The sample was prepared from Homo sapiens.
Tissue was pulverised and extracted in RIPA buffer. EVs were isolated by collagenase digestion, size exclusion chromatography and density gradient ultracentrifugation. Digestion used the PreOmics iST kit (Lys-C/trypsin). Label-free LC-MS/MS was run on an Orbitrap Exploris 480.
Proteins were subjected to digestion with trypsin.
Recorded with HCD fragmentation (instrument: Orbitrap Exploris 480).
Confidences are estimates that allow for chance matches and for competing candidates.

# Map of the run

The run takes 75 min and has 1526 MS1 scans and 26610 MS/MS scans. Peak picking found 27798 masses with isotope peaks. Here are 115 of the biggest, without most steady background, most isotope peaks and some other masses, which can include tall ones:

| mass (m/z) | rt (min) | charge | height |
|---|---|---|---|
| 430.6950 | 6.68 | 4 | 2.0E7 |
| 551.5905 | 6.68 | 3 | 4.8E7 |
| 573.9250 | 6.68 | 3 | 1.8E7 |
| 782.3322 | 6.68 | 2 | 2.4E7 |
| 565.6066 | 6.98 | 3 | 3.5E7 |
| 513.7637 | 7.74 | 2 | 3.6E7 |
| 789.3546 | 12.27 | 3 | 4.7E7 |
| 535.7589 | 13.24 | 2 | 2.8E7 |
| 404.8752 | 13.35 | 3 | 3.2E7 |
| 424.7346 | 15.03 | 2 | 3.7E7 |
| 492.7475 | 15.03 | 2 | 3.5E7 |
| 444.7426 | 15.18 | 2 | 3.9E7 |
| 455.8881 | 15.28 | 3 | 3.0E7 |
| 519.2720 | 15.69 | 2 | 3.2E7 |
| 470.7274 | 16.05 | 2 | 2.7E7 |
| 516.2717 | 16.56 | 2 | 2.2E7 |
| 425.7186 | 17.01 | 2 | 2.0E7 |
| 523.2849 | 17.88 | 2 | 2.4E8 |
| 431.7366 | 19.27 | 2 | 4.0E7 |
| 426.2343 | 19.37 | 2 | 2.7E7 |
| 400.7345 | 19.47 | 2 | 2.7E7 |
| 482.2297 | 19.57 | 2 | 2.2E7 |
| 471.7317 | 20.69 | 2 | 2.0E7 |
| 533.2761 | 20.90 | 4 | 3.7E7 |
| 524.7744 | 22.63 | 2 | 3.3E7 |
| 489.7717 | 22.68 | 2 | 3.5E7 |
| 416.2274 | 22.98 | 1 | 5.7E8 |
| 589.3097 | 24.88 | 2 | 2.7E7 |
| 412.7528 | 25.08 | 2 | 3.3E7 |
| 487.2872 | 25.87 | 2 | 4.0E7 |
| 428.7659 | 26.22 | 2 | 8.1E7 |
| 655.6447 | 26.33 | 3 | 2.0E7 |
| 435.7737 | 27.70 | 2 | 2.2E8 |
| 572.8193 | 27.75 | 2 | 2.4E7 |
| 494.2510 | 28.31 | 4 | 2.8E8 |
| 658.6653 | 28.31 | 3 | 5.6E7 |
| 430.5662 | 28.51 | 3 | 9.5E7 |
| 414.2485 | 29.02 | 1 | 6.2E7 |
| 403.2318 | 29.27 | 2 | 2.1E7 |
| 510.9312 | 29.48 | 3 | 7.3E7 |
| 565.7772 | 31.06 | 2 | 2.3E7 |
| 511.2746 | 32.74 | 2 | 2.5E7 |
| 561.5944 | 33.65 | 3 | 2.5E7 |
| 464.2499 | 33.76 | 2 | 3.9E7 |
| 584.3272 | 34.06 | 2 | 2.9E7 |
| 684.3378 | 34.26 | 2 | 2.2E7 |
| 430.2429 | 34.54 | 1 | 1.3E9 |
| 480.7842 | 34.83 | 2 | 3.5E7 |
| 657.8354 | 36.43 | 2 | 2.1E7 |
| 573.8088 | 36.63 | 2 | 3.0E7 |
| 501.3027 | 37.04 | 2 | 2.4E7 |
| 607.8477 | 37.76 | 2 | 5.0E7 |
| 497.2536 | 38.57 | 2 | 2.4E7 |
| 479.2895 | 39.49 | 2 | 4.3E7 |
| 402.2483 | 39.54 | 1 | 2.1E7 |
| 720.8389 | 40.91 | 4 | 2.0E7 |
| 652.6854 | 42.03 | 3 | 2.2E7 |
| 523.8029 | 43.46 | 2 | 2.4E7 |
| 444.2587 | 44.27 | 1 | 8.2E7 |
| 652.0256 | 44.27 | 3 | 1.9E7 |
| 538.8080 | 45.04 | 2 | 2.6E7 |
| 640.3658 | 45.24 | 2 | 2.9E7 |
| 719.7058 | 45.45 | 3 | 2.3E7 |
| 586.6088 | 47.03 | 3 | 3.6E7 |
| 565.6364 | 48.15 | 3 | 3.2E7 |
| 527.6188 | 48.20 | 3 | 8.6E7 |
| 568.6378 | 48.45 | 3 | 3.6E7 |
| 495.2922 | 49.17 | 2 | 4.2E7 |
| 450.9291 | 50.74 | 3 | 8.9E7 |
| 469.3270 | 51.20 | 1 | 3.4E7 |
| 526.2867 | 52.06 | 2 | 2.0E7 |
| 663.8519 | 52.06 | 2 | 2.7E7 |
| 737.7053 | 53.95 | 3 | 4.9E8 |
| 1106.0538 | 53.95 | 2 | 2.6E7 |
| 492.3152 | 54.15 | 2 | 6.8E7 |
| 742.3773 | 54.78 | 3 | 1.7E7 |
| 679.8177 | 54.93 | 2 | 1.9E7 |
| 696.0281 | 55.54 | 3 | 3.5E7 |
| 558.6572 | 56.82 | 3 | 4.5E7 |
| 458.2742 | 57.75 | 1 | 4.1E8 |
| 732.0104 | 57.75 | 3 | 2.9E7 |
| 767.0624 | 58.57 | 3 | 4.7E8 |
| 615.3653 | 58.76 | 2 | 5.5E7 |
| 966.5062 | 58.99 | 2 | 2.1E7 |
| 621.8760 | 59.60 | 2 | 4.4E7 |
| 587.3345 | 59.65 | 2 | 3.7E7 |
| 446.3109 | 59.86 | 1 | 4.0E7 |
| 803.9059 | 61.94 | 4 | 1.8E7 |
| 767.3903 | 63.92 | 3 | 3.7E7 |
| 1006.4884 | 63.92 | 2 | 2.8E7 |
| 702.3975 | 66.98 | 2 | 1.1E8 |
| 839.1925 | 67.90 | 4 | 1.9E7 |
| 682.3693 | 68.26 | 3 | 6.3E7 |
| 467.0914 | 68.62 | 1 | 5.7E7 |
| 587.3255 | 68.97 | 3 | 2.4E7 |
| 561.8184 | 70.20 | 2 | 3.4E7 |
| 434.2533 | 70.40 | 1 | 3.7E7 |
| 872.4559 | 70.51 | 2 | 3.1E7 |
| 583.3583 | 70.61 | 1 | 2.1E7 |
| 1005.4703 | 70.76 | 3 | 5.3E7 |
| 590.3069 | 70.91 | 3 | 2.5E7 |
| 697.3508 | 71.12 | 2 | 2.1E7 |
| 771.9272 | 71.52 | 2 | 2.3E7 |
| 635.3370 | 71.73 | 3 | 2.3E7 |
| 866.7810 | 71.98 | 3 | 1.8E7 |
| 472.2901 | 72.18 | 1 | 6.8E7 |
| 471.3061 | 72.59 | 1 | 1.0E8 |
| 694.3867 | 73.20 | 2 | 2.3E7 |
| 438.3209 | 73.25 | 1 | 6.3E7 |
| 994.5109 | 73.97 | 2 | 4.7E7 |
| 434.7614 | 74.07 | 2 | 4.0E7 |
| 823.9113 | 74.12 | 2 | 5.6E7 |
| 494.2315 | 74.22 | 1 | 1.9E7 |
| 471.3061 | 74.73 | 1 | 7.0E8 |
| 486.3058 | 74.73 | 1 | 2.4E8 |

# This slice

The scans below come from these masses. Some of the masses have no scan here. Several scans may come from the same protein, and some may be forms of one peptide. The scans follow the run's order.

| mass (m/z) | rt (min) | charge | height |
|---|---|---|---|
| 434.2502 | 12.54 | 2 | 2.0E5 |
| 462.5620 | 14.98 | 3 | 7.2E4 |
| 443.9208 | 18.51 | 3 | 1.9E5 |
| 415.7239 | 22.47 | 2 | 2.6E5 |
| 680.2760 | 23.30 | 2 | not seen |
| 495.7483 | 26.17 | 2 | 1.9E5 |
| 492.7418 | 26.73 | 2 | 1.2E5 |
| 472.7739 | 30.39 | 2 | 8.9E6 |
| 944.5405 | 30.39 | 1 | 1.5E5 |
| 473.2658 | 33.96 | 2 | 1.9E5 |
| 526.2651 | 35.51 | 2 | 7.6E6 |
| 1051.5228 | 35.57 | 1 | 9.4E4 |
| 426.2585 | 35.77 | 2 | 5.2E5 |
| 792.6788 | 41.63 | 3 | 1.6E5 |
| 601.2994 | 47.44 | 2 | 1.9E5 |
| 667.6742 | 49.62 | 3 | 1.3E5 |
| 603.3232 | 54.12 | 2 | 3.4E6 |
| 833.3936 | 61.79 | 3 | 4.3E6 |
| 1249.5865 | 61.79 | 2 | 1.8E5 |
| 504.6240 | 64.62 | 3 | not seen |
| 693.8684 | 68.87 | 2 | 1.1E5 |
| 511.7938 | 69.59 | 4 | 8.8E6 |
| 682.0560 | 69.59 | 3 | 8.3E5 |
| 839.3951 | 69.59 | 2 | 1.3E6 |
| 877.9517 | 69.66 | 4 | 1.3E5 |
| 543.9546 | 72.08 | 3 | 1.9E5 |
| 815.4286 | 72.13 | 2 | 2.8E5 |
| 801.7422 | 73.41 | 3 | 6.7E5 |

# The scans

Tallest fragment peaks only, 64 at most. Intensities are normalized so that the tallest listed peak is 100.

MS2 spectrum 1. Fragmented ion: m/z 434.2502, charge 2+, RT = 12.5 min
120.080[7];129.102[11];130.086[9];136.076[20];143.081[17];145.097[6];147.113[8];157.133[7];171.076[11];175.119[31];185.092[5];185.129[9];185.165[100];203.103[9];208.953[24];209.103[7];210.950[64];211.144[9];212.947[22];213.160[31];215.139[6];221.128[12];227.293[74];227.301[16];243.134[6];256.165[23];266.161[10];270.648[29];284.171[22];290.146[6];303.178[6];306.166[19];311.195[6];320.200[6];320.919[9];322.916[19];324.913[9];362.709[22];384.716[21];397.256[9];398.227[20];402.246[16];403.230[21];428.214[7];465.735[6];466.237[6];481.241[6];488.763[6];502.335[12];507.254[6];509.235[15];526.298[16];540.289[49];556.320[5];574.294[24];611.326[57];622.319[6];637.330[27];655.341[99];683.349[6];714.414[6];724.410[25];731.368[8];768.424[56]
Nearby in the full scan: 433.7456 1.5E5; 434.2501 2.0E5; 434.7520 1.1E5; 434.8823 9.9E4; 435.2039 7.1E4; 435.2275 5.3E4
Peak assignments:
* 147.113 = y1
* 284.171 = y2
* 397.256 = y3
* 526.298 = y4
* 655.341 = y5
* 768.424 = y6
* 384.716 = y6++
* 213.160 = b2
* 129.102 = y1-H2O
* 130.086 = y1-NH3
* 266.161 = y2-H2O
* 637.330 = y5-H2O
* 185.165 = a2
* 509.235 = internal-EELH
Sequences that fit:
- VLEELHK, 99%

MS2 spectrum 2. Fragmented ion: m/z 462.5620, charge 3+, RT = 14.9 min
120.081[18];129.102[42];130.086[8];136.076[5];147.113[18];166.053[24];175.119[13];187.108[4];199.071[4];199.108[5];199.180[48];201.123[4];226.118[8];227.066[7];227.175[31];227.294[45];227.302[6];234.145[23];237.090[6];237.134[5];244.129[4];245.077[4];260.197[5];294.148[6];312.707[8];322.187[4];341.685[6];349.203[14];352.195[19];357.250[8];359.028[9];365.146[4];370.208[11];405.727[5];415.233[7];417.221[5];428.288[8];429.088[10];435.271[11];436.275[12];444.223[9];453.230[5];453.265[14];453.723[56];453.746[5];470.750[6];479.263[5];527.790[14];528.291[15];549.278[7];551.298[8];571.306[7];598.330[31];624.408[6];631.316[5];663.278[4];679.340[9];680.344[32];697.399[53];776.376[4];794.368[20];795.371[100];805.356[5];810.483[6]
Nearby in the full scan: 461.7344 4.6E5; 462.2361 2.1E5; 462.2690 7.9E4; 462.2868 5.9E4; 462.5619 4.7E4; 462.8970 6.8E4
Peak assignments:
* 147.113 = y1
* 294.148 = y2
* 415.233 = y7++
* 479.263 = y8++
* 527.790 = y9++
* 352.195 = y9+++
* 571.306 = y10++
* 245.077 = b2
* 129.102 = y1-H2O
* 130.086 = y1-NH3
* 470.750 = y8-NH3++
* 227.066 = b2-H2O
* 528.291 = y9++ isotope
Sequences that fit:
- EDSPQSHVLVM(ox)K, 90%

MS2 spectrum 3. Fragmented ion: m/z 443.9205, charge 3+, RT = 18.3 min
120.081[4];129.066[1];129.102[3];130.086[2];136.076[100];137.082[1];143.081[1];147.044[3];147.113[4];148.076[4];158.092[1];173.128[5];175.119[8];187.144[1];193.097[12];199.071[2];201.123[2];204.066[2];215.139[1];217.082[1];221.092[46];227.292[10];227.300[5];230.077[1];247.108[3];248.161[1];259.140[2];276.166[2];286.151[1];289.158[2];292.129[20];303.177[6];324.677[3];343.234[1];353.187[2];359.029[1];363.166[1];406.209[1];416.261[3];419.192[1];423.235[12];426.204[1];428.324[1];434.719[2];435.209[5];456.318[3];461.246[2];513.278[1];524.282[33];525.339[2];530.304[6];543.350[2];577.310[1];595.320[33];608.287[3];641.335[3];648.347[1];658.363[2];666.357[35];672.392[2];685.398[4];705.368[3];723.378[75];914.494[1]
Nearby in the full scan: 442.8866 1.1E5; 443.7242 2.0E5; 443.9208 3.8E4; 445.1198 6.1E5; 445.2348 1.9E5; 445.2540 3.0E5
Peak assignments:
* 175.119 = y1
* 303.177 = y2
* 416.261 = y3
* 530.304 = y4
* 658.363 = y5
* 343.234 = b3
* 456.318 = b4
* 543.350 = b5
* 672.392 = b6
* 914.494 = b8
* 158.092 = y1-NH3
* 286.151 = y2-NH3
* 513.278 = y4-NH3
* 641.335 = y5-NH3
* 525.339 = b5-H2O
* 428.324 = a4
Sequences that fit:
- KLTISEQNIQR, 90%
Probable co-eluting peptide: YGAATFTR, charge 2, m/z 443.72; its peaks: b2 221.092, y2 276.166, b3 292.129, b4 363.166, y3 423.235, y4 524.282, y5 595.320, y6 666.357, y7 723.378

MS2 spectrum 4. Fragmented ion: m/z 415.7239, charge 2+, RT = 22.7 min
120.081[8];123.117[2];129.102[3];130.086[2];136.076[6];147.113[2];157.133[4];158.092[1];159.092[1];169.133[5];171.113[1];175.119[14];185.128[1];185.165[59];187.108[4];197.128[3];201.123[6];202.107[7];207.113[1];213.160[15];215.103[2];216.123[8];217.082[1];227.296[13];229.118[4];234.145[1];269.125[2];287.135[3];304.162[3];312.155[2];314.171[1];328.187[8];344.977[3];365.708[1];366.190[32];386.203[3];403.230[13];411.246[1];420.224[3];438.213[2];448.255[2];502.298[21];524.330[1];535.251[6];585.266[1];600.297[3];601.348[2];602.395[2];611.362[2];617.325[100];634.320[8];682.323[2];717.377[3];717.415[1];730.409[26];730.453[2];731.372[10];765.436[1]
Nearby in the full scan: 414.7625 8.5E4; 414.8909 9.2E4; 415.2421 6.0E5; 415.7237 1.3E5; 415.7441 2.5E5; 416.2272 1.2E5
Peak assignments:
* 147.113 = y1
* 234.145 = y2
* 420.224 = y3
* 535.251 = y4
* 634.320 = y5
* 731.372 = y6
* 366.190 = y6++
* 197.128 = b2
* 129.102 = y1-H2O
* 130.086 = y1-NH3
* 169.133 = a2
* 159.092 = imm(W)
Sequences that fit:
- VPVDWSK, 99%

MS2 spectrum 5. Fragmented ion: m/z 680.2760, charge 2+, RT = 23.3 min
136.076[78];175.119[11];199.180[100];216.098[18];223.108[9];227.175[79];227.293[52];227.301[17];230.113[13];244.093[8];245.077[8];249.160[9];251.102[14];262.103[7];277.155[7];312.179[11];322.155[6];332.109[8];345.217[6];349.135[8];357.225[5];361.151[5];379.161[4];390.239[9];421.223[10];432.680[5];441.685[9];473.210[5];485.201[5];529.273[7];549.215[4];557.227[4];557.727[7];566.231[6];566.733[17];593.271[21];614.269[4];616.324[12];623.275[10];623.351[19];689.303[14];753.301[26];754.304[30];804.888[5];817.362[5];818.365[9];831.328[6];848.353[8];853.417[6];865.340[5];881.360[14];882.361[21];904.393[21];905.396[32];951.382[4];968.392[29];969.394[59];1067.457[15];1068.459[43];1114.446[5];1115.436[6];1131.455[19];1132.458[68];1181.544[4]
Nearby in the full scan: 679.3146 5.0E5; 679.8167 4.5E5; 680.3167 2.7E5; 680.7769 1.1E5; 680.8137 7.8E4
Peak assignments:
* 262.103 = y2
* 349.135 = y3
* 230.113 = b2
* 848.353 = b7
* 244.093 = y2-H2O
* 245.077 = y2-NH3
* 332.109 = y3-NH3
* 473.210 = b4-H2O
* 831.328 = b7-NH3
* 136.076 = imm(Y)
Sequences that fit:
- TQFNNNEYSQD, 80%

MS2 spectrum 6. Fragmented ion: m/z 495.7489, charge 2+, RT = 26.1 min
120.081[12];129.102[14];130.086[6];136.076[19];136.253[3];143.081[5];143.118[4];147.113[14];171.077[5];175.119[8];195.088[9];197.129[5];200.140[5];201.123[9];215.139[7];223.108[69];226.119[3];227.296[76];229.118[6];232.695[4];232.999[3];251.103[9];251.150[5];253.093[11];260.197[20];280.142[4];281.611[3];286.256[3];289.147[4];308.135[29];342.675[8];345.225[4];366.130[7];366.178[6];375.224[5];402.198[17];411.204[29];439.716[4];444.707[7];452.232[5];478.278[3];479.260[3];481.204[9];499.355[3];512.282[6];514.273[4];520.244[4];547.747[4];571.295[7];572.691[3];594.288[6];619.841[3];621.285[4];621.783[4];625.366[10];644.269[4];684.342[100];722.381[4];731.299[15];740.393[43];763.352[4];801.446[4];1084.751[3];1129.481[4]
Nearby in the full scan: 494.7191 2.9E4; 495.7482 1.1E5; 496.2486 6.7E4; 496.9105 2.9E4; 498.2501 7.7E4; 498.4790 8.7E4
Peak assignments:
* 147.113 = y1
* 260.197 = y2
* 375.224 = y3
* 512.282 = y4
* 625.366 = y5
* 740.393 = y6
* 452.232 = y7++
* 251.103 = b2
* 366.130 = b3
* 731.299 = b6
* 129.102 = y1-H2O
* 130.086 = y1-NH3
* 722.381 = y6-H2O
* 223.108 = a2
* 366.178 = internal-DLH
* 479.260 = internal-LHDL
* 481.204 = internal-DLHD
* 136.076 = imm(Y)
Sequences that fit:
- SYDLHDLK, 99%

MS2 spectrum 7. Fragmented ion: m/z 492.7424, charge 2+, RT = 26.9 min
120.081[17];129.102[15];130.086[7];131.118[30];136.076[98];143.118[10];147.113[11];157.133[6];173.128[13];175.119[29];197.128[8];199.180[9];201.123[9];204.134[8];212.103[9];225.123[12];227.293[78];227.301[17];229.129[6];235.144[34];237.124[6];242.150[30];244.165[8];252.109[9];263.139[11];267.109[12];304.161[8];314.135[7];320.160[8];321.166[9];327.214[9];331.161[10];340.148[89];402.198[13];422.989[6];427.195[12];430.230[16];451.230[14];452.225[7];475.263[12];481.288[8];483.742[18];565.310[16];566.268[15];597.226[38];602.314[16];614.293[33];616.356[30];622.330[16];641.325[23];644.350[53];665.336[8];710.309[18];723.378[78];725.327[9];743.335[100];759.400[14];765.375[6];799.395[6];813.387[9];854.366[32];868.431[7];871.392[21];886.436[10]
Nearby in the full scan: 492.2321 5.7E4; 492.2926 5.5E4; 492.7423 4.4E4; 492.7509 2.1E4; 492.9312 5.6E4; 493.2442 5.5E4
Peak assignments:
* 175.119 = y1
* 304.161 = y2
* 451.230 = y3
* 614.293 = y4
* 743.335 = y5
* 871.392 = y6
* 242.150 = b2
* 725.327 = y5-H2O
* 854.366 = y6-NH3
* 427.195 = y6-H2O++
* 225.123 = b2-NH3
* 483.742 = precursor-H2O++
* 120.081 = imm(F)
* 136.076 = imm(Y)
Sequences that fit:
- LQEYFER, 99%

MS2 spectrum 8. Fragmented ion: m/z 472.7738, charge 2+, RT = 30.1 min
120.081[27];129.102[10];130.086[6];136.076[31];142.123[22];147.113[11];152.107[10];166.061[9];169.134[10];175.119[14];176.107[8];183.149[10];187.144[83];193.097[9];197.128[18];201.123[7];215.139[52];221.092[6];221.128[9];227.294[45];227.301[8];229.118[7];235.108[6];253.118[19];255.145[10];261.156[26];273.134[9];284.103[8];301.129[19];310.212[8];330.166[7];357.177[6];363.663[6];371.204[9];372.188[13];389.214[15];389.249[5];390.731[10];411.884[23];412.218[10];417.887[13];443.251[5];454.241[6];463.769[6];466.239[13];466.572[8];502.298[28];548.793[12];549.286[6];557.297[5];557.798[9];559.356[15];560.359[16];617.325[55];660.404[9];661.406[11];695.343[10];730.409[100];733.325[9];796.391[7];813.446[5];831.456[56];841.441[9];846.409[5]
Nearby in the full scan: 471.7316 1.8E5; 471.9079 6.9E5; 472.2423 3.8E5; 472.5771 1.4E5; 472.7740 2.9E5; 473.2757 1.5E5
Peak assignments:
* 147.113 = y1
* 261.156 = y2
* 389.214 = y3
* 502.298 = y4
* 617.325 = y5
* 730.409 = y6
* 831.456 = y7
* 215.139 = b2
* 443.251 = b4
* 129.102 = y1-H2O
* 130.086 = y1-NH3
* 371.204 = y3-H2O
* 372.188 = y3-NH3
* 813.446 = y7-H2O
* 197.128 = b2-H2O
* 310.212 = b3-H2O
* 187.144 = a2
* 463.769 = precursor-H2O++
* 201.123 = internal-LD-CO
* 229.118 = internal-LD
* 330.166 = internal-TLD
* 357.177 = internal-DIQ
Sequences that fit:
- LTLDIQNK, 99%

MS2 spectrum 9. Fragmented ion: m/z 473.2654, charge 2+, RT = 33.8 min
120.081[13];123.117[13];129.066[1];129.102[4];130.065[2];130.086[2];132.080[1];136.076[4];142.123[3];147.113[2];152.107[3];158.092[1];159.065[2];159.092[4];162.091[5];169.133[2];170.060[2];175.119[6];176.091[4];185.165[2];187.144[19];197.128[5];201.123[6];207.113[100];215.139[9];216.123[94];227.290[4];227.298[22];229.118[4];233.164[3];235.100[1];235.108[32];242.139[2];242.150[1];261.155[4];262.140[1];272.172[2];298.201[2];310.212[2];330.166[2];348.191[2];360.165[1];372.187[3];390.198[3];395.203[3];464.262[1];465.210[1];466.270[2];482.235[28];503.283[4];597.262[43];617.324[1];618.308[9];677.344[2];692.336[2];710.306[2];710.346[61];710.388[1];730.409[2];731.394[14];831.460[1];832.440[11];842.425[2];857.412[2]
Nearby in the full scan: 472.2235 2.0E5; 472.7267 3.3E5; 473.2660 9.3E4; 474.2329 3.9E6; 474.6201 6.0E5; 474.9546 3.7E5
Peak assignments:
* 147.113 = y1
* 261.155 = y2
* 390.198 = y3
* 503.283 = y4
* 618.308 = y5
* 731.394 = y6
* 832.440 = y7
* 215.139 = b2
* 129.102 = y1-H2O
* 130.086 = y1-NH3
* 372.187 = y3-H2O
* 197.128 = b2-H2O
* 310.212 = b3-H2O
* 187.144 = a2
* 464.262 = precursor-H2O++
Sequences that fit:
- LTLDIQ(deam)NK, 45%
- LTLDIQN(deam)K, 40%

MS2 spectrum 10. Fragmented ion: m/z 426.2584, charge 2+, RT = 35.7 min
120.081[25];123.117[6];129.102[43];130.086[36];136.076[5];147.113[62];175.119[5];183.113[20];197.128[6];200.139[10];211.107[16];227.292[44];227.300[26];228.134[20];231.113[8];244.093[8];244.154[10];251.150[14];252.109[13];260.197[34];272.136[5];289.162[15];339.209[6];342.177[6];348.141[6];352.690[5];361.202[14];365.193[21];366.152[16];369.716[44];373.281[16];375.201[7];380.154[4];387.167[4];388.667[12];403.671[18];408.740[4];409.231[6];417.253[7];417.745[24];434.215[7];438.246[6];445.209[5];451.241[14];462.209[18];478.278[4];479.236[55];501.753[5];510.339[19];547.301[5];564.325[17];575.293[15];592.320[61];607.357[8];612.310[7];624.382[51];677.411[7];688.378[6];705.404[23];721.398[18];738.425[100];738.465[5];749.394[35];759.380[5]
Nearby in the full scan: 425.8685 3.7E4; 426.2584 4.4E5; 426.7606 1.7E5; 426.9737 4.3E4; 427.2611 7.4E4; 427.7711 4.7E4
Peak assignments:
* 147.113 = y1
* 260.197 = y2
* 373.281 = y3
* 510.339 = y4
* 624.382 = y5
* 738.425 = y6
* 369.716 = y6++
* 228.134 = b2
* 342.177 = b3
* 479.236 = b4
* 592.320 = b5
* 705.404 = b6
* 129.102 = y1-H2O
* 130.086 = y1-NH3
* 607.357 = y5-NH3
* 721.398 = y6-NH3
* 361.202 = y6-NH3++
* 211.107 = b2-NH3
* 462.209 = b4-NH3
* 231.113 = b4-H2O++
* 575.293 = b5-NH3
* 688.378 = b6-NH3
* 200.139 = a2
* 451.241 = a4
* 564.325 = a5
* 677.411 = a6
* 417.253 = precursor-H2O++
* 417.745 = precursor-NH3++
* 251.150 = internal-HI
* 252.109 = internal-NH
* 365.193 = internal-NHI
* 366.152 = internal-NNH
* 478.278 = internal-NHIL
Sequences that fit:
- LNNHILK, 99%

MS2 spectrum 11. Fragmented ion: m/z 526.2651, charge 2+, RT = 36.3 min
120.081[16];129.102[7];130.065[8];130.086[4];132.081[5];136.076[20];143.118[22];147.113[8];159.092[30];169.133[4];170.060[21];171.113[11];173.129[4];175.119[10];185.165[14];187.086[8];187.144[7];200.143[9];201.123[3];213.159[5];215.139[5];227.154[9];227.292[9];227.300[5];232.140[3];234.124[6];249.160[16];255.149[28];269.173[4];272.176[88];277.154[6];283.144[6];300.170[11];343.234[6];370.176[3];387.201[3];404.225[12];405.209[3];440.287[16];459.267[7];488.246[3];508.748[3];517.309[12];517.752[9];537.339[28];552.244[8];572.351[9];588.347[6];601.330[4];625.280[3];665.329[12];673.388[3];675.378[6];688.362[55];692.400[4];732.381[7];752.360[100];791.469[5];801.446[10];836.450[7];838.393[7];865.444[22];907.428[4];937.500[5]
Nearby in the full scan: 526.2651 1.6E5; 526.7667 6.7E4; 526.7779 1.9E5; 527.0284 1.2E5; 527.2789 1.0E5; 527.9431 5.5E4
Peak assignments:
* 175.119 = y1
* 405.209 = y3
* 552.244 = y4
* 665.329 = y5
* 752.360 = y6
* 865.444 = y7
* 300.170 = b2
* 387.201 = b3
* 488.246 = y4-CH4SO
* 601.330 = y5-CH4SO
* 688.362 = y6-CH4SO
* 801.446 = y7-CH4SO
* 272.176 = a2
* 517.752 = precursor-NH3++
* 159.092 = imm(W)
Sequences that fit:
- WISIM(ox)TER, 99%

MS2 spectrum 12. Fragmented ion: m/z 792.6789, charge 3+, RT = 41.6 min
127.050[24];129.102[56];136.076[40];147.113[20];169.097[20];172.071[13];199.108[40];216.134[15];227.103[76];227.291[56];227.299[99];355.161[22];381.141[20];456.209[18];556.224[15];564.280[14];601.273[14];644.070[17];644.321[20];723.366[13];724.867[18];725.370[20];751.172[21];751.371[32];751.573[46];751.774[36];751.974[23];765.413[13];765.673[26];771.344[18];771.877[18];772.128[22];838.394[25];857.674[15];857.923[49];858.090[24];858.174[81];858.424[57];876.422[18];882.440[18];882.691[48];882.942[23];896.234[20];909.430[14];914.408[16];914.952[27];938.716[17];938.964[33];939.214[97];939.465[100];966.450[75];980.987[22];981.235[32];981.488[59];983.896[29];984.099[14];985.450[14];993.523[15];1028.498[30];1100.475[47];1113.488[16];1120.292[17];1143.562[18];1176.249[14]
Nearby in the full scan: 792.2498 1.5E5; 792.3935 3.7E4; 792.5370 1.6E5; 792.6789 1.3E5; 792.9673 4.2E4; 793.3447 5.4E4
Peak assignments:
* 147.113 = y1
* 723.366 = y6
* 838.394 = y7
* 909.430 = y8
* 966.450 = y9
* 1113.488 = y10
* 601.273 = b4
* 914.408 = b7
* 985.450 = b8
* 1100.475 = b9
* 129.102 = y1-H2O
* 771.344 = precursor-CH4SO+++
* 136.076 = imm(Y)
Sequences that fit:
- ERWEQGQADYM(ox)GADSFDNIK, 90%

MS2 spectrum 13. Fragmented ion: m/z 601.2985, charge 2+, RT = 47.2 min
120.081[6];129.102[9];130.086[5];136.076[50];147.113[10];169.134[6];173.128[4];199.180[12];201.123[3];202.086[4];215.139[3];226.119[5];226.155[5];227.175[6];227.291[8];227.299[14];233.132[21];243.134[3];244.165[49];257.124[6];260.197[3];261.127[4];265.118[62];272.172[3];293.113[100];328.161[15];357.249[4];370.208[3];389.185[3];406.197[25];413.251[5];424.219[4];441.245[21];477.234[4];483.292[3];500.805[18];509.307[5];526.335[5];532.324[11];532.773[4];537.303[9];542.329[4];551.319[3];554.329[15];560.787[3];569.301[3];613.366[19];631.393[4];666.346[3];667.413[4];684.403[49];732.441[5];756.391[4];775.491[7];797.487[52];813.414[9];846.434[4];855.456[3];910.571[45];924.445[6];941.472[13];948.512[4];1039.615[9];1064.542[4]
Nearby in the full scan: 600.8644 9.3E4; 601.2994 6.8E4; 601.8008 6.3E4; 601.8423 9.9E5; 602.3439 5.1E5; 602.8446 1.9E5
Peak assignments:
* 147.113 = y1
* 260.197 = y2
* 551.319 = y4
* 666.346 = y5
* 813.414 = y6
* 941.472 = y7
* 261.127 = b2
* 389.185 = b3
* 129.102 = y1-H2O
* 130.086 = y1-NH3
* 924.445 = y7-NH3
* 233.132 = a2
* 569.301 = precursor-CH4SO++
* 120.081 = imm(F)
* 136.076 = imm(Y)
Sequences that fit:
- M(ox)IQFDQYIK, 85%

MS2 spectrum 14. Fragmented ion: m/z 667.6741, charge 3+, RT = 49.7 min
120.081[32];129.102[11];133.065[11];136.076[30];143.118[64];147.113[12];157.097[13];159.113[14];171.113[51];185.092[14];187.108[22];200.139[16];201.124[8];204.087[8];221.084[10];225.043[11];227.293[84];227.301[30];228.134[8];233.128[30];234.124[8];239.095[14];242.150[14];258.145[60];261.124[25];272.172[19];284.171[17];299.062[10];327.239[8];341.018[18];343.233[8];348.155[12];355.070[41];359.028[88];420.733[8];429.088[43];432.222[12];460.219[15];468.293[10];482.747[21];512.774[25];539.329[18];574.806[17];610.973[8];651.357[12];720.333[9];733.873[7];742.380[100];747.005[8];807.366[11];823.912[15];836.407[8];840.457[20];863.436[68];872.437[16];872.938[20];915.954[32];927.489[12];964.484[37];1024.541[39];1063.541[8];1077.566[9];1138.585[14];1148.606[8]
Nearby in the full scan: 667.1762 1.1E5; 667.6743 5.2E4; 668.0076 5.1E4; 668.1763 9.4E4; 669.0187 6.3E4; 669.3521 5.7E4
Peak assignments:
* 147.113 = y1
* 284.171 = y2
* 468.293 = y4
* 539.329 = y5
* 840.457 = y8
* 420.733 = y8++
* 927.489 = y9
* 1024.541 = y10
* 512.774 = y10++
* 1138.585 = y11
* 742.380 = y14++
* 823.912 = y15++
* 872.437 = y16++
* 915.954 = y17++
* 610.973 = y17+++
* 171.113 = b2
* 258.145 = b3
* 863.436 = b8
* 129.102 = y1-H2O
* 733.873 = y14-NH3++
* 143.118 = a2
* 157.097 = internal-SP-CO
* 159.113 = internal-VS-CO
* 185.092 = internal-SP
* 187.108 = internal-VS
* 233.128 = internal-PY-CO
* 242.150 = internal-VAA
* 261.124 = internal-PY
* 348.155 = internal-SPY
* 460.219 = internal-PTFN
* 720.333 = internal-PYPTFN
* 120.081 = imm(F)
* 136.076 = imm(Y)
* 872.938 = y16++ isotope
Sequences that fit:
- AVSPYPTFNPSSDVAALHK, 99%

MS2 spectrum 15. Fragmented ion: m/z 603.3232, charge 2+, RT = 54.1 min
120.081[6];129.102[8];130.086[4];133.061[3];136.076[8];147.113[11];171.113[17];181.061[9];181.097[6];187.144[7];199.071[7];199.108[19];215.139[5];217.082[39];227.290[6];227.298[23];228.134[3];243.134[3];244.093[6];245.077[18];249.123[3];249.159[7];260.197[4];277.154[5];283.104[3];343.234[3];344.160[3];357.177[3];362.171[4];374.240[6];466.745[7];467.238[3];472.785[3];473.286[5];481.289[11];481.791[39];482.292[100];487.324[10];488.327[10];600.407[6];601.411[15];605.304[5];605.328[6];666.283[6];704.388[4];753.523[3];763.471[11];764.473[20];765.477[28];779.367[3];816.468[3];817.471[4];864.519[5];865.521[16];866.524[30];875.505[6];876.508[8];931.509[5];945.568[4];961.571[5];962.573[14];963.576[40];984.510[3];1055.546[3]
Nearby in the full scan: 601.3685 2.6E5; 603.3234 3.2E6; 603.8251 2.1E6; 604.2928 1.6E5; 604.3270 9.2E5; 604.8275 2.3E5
Peak assignments:
* 147.113 = y1
* 260.197 = y2
* 374.240 = y3
* 487.324 = y4
* 600.407 = y5
* 763.471 = y6
* 864.519 = y7
* 961.571 = y8
* 481.289 = y8++
* 245.077 = b2
* 129.102 = y1-H2O
* 130.086 = y1-NH3
* 217.082 = a2
* 344.160 = internal-PTY-H2O
* 362.171 = internal-PTY
* 136.076 = imm(Y)
Sequences that fit:
- DEPTYILNIK, 99%

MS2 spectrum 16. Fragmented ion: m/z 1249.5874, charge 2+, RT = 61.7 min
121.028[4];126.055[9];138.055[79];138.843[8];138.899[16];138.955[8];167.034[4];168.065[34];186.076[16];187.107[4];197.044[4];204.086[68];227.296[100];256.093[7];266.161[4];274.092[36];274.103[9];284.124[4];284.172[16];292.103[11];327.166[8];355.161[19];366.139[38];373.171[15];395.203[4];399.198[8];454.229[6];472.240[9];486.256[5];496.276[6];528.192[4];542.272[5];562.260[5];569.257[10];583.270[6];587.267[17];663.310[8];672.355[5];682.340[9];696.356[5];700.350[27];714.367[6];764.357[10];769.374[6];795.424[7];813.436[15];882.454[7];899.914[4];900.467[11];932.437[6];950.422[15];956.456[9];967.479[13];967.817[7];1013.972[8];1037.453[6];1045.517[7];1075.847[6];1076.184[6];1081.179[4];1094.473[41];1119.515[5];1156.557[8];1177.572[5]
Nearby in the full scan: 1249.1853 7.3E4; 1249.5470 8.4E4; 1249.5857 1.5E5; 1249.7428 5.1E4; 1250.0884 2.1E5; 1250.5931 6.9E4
Peak assignments:
* 284.172 = y2
* 399.198 = y3
* 562.260 = y4
* 663.310 = y5
* 764.357 = y6
* 950.422 = y8
* 1037.453 = y9
* 1094.473 = y10
* 899.914 = y16++
* 956.456 = y17++
* 1013.972 = y18++
* 1156.557 = y21++
* 274.103 = b3
* 373.171 = b4
* 472.240 = b5
* 587.267 = b6
* 700.350 = b7
* 813.436 = b8
* 900.467 = b9
* 1177.572 = b11
* 266.161 = y2-H2O
* 256.093 = b3-H2O
* 355.161 = b4-H2O
* 454.229 = b5-H2O
* 569.257 = b6-H2O
* 682.340 = b7-H2O
* 795.424 = b8-H2O
* 882.454 = b9-H2O
* 1045.517 = b10-H2O
* 672.355 = a7
Sequences that fit:
- ADSVVDLLSYNVQGSGETTYDHK, 99%

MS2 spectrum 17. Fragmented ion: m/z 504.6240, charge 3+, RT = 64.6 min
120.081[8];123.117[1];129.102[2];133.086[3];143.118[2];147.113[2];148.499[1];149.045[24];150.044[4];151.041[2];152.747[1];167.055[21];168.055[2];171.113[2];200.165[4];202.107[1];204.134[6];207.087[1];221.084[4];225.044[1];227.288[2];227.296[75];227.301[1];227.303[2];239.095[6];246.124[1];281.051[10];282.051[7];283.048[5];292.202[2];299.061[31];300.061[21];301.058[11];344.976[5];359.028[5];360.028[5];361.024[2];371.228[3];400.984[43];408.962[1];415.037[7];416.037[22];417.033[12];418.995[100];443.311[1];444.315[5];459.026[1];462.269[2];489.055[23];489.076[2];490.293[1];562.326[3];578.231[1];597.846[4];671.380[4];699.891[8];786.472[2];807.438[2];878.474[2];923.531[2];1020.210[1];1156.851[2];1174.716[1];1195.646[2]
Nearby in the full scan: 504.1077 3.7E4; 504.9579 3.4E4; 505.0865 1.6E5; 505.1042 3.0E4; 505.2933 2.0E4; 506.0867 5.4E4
Peak assignments:
* 147.113 = y1
* 204.134 = y2
* 786.472 = y7
* 923.531 = y8
* 462.269 = y8++
* 562.326 = y10++
* 597.846 = y11++
* 671.380 = y12++
* 699.891 = y13++
* 171.113 = b2
* 1195.646 = b11
* 129.102 = y1-H2O
* 143.118 = a2
* 120.081 = imm(F)
Sequences that fit:
- LGFASLHDLQLLGK, 90%

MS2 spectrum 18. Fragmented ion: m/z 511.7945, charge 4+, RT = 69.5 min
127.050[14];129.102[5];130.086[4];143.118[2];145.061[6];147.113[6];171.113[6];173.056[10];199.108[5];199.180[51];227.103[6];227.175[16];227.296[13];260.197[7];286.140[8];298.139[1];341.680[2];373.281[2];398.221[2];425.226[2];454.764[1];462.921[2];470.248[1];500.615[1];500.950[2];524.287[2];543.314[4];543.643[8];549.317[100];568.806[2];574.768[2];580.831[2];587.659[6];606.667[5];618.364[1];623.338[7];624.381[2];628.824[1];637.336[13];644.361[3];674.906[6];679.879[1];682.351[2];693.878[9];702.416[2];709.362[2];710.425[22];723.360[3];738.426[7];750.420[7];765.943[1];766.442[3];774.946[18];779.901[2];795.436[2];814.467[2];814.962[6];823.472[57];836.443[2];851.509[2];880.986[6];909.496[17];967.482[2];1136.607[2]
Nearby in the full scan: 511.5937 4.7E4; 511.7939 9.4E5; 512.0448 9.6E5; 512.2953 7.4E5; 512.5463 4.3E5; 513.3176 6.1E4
Against scan 10, this peptide measures about 1192.65 Da heavier. Shared peaks include that scan's y1, y2, y3, y5 and y6.
Peak assignments:
* 147.113 = y1
* 260.197 = y2
* 373.281 = y3
* 624.381 = y5
* 738.426 = y6
* 851.509 = y7
* 618.364 = y10++
* 674.906 = y11++
* 710.425 = y12++
* 774.946 = y13++
* 823.472 = y14++
* 549.317 = y14+++
* 880.986 = y15++
* 587.659 = y15+++
* 909.496 = y16++
* 606.667 = y16+++
* 644.361 = y17+++
* 227.175 = b2
* 836.443 = b15++
* 129.102 = y1-H2O
* 130.086 = y1-NH3
* 765.943 = y13-H2O++
* 814.467 = y14-H2O++
* 814.962 = y14-NH3++
* 199.180 = a2
* 143.118 = internal-LG-CO
* 145.061 = internal-GD-CO
* 171.113 = internal-LG
* 173.056 = internal-GD
* 199.108 = internal-PE-CO
* 227.103 = internal-PE
* 286.140 = internal-LGD
* 298.139 = internal-PEA
* 682.351 = internal-PEALRD
Sequences that fit:
- ILGDPEALRDLLNNHILK, 99%

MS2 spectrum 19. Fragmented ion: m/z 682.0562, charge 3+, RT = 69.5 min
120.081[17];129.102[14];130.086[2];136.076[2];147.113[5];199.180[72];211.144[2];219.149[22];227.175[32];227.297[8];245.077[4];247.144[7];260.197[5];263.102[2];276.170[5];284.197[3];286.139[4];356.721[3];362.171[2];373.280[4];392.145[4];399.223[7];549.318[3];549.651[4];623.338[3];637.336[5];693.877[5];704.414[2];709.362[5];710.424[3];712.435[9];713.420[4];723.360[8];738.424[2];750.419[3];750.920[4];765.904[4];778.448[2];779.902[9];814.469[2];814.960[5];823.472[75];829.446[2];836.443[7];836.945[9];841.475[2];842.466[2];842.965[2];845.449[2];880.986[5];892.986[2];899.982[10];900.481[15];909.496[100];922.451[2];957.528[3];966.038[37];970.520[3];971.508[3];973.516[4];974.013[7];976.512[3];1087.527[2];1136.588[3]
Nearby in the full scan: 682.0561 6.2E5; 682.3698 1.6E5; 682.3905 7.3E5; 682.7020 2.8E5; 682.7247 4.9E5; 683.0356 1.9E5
Same neutral mass as scan 18, at another charge and at about the same time. The peaks in common include scan 18's y1, y2, y3, y6, y12++, y14++, y15++ and y16++.
Peak assignments:
* 147.113 = y1
* 260.197 = y2
* 373.280 = y3
* 738.424 = y6
* 710.424 = y12++
* 823.472 = y14++
* 880.986 = y15++
* 909.496 = y16++
* 966.038 = y17++
* 227.175 = b2
* 284.197 = b3
* 399.223 = b4
* 836.443 = b15++
* 892.986 = b16++
* 129.102 = y1-H2O
* 130.086 = y1-NH3
* 814.469 = y14-H2O++
* 814.960 = y14-NH3++
* 957.528 = y17-NH3++
* 199.180 = a2
* 286.139 = internal-LGD
* 836.945 = b15++ isotope
Sequences that fit:
- ILGDPEALRDLLNNHILK, 99%
Probable co-eluting peptide: VFDEFKPLVEEPQNLIK, charge 3, m/z 682.37; its peaks: b2 247.144, b3 362.171, y6 712.435, y7 841.475, y8 970.520, b8 976.512

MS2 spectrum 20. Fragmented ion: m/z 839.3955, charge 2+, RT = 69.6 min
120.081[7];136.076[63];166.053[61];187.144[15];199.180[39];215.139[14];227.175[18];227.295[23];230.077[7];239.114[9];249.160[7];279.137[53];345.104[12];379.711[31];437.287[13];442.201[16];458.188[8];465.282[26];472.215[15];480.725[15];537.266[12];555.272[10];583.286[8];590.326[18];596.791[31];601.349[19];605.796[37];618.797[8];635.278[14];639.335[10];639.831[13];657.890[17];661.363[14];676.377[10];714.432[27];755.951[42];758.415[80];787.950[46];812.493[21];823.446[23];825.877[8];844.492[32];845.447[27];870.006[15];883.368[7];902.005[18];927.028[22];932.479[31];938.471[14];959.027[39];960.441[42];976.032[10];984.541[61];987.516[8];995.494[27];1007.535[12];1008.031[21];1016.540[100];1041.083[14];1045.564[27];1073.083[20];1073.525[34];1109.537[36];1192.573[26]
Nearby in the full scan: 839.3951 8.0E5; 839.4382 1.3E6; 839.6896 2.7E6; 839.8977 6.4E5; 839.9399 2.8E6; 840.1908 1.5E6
Peak assignments:
* 166.053 = y1
* 279.137 = y2
* 442.201 = y3
* 472.215 = b4
* 635.278 = b5
* 960.441 = b8
* 480.725 = b8++
* 1073.525 = b9
* 537.266 = b9++
* 618.797 = b10++
* 215.139 = y2-CH4SO
* 136.076 = imm(Y)
Sequences that fit:
- RAEDYPIDLYYLM(ox), 99%

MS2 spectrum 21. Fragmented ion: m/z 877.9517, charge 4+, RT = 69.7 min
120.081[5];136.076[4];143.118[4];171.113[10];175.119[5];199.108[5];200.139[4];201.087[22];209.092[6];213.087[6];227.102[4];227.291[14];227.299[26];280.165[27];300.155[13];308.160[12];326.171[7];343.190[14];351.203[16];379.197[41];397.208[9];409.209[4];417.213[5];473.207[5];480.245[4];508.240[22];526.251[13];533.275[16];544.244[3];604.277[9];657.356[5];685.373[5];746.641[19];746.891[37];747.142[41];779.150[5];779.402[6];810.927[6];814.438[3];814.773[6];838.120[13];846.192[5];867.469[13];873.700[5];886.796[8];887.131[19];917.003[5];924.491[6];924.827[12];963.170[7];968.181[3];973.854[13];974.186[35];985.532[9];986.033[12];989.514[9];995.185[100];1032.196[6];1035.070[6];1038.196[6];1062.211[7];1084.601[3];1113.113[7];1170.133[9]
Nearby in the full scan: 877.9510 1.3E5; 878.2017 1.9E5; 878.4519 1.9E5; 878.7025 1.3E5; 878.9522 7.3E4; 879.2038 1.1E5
Peak assignments:
* 175.119 = y1
* 685.373 = y5
* 343.190 = y5++
* 533.275 = y9++
* 810.927 = y14++
* 867.469 = y15++
* 917.003 = y16++
* 985.532 = y17++
* 657.356 = y17+++
* 1035.070 = y18++
* 1084.601 = y19++
* 1113.113 = y20++
* 1170.133 = y21++
* 886.796 = y24+++
* 924.491 = y25+++
* 995.185 = y27+++
* 1038.196 = y28+++
* 227.102 = b2
* 326.171 = b3
* 397.208 = b4
* 526.251 = b5
* 209.092 = b2-H2O
* 308.160 = b3-H2O
* 379.197 = b4-H2O
* 508.240 = b5-H2O
* 199.108 = a2
* 873.700 = precursor-NH3++++
* 143.118 = internal-VA-CO
* 171.113 = internal-VA
* 201.087 = internal-AE
* 213.087 = internal-PD
* 300.155 = internal-VAE
* 473.207 = internal-PDIM(ox)
* 544.244 = internal-PDIM(ox)A
* 887.131 = y24+++ isotope
* 924.827 = y25+++ isotope
* 986.033 = y17++ isotope
Sequences that fit:
- EPVAEPDIM(ox)ATNGVVHVITNVLQPPAN(deam)RPQER, 80%
- EPVAEP(ox)DIMATNGVVHVITNVLQPPAN(deam)RPQER, 15%

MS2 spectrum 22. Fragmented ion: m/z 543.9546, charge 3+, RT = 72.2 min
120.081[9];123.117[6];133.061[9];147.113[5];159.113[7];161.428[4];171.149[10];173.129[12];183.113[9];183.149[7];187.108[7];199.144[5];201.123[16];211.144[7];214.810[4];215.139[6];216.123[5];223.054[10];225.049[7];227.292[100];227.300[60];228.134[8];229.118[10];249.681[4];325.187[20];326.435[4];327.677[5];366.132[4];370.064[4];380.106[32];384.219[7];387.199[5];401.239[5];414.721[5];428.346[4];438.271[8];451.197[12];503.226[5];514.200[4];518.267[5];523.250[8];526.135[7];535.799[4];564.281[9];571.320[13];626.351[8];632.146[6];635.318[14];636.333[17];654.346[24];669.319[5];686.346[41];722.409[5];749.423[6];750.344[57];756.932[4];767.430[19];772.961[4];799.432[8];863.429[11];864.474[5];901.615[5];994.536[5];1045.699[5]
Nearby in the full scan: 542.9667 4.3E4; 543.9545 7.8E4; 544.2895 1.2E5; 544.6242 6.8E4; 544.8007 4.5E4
Peak assignments:
* 451.197 = y3
* 564.281 = y4
* 635.318 = y5
* 750.344 = y6
* 863.429 = y7
* 201.123 = b2
* 654.346 = b6
* 767.430 = b7
* 387.199 = y3-CH4SO
* 571.320 = y5-CH4SO
* 686.346 = y6-CH4SO
* 799.432 = y7-CH4SO
* 183.113 = b2-H2O
* 636.333 = b6-H2O
* 749.423 = b7-H2O
* 173.129 = a2
* 626.351 = a6
* 325.187 = internal-PIN
* 438.271 = internal-PINI
Sequences that fit:
- LSEPINIIDALEM(ox)R, 99%

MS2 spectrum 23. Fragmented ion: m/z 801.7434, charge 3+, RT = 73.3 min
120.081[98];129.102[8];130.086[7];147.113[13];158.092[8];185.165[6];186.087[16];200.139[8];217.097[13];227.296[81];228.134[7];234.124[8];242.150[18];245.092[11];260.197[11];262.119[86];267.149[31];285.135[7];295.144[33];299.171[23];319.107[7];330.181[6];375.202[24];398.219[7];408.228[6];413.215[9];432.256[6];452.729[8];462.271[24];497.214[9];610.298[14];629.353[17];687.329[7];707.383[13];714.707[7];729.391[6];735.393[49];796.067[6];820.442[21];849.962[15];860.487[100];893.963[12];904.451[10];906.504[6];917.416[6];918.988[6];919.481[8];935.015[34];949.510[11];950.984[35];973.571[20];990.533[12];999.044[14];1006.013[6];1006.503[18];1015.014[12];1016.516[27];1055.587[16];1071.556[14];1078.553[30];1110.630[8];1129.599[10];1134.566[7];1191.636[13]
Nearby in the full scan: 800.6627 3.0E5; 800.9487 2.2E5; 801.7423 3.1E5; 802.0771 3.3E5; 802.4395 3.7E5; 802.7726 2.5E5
Peak assignments:
* 147.113 = y1
* 260.197 = y2
* 860.487 = y7
* 973.571 = y8
* 1110.630 = y9
* 629.353 = y10++
* 735.393 = y12++
* 820.442 = y14++
* 893.963 = y15++
* 950.984 = y16++
* 1015.014 = y17++
* 1071.556 = y18++
* 714.707 = y18+++
* 262.119 = b2
* 375.202 = b3
* 129.102 = y1-H2O
* 130.086 = y1-NH3
* 918.988 = y16-CH4SO++
* 1006.013 = y17-H2O++
* 1006.503 = y17-NH3++
* 245.092 = b2-NH3
* 917.416 = b8-NH3
* 234.124 = a2
* 796.067 = precursor-NH3+++
* 200.139 = internal-NL-CO
* 228.134 = internal-NL
* 242.150 = internal-LQ
* 285.135 = internal-FH
* 319.107 = internal-NM(ox)G
* 398.219 = internal-FHI
* 497.214 = internal-PDFH
* 610.298 = internal-PDFHI
* 120.081 = imm(F)
Sequences that fit:
- FNLQNM(ox)GLPDFHIPENLFLK, 99%

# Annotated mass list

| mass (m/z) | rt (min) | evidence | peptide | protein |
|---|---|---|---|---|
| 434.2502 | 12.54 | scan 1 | VLEELHK | TPM1 |
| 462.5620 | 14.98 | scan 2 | EDSPQSHVLVM(ox)K | ATP1A2 |
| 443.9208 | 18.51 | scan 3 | KLTISEQNIQR | APOB |
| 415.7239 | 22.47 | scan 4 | VPVDWSK | PLS3 |
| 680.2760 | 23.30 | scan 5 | TQFNNNEYSQD (uncertain) | APOB, if the peptide is right |
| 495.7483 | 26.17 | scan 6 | SYDLHDLK | APOB |
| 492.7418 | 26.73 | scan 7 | LQEYFER | APOB |
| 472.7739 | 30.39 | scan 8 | LTLDIQNK | APOB |
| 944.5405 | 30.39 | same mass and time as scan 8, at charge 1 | LTLDIQNK | APOB |
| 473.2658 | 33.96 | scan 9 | LTLDIQ(deam)NK (site uncertain) | APOB |
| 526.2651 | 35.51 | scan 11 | WISIM(ox)TER | ANXA2 (or a close relative) |
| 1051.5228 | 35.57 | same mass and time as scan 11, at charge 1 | WISIM(ox)TER | ANXA2 (or a close relative) |
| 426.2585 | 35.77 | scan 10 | LNNHILK | TGFBI |
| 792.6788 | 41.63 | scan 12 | ERWEQGQADYM(ox)GADSFDNIK | GYG1 |
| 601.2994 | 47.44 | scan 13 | M(ox)IQFDQYIK | APOB |
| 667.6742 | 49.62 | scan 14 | AVSPYPTFNPSSDVAALHK | ANXA1 |
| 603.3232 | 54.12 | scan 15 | DEPTYILNIK | APOB |
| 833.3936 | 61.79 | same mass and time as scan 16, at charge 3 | ADSVVDLLSYNVQGSGETTYDHK | APOB |
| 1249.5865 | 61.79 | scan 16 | ADSVVDLLSYNVQGSGETTYDHK | APOB |
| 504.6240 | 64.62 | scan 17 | LGFASLHDLQLLGK | APOB |
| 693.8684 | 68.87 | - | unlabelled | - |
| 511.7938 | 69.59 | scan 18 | ILGDPEALRDLLNNHILK | TGFBI |
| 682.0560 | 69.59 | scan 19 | ILGDPEALRDLLNNHILK | TGFBI |
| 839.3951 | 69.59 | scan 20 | RAEDYPIDLYYLM(ox) | ITGB1 |
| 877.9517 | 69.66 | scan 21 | EPVAEPDIM(ox)ATNGVVHVITNVLQPPAN(deam)RPQER (site uncertain) | TGFBI |
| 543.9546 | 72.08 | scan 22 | LSEPINIIDALEM(ox)R | APOB |
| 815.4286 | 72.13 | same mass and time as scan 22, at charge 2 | LSEPINIIDALEM(ox)R | APOB |
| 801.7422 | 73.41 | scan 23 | FNLQNM(ox)GLPDFHIPENLFLK | APOB |

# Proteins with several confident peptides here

- Scans 3, 6, 7, 8, 9, 13, 15, 16, 17, 22 and 23: 10 peptides of Apolipoprotein B-100 (APOB, P04114). These scans cover residues 148-157, 334-344, 784-797, 1092-1099, 1261-1280, 1393-1415, 2030-2043, 2077-2083, 2178-2186 and 2188-2195 of its 4563 residues. Scan 5 may belong here too.
- Scans 10, 18, 19 and 21: 3 peptides of Transforming growth factor-beta-induced protein ig-h3 (TGFBI, Q15582). These scans cover residues 296-313 and 611-642 of its 683 residues.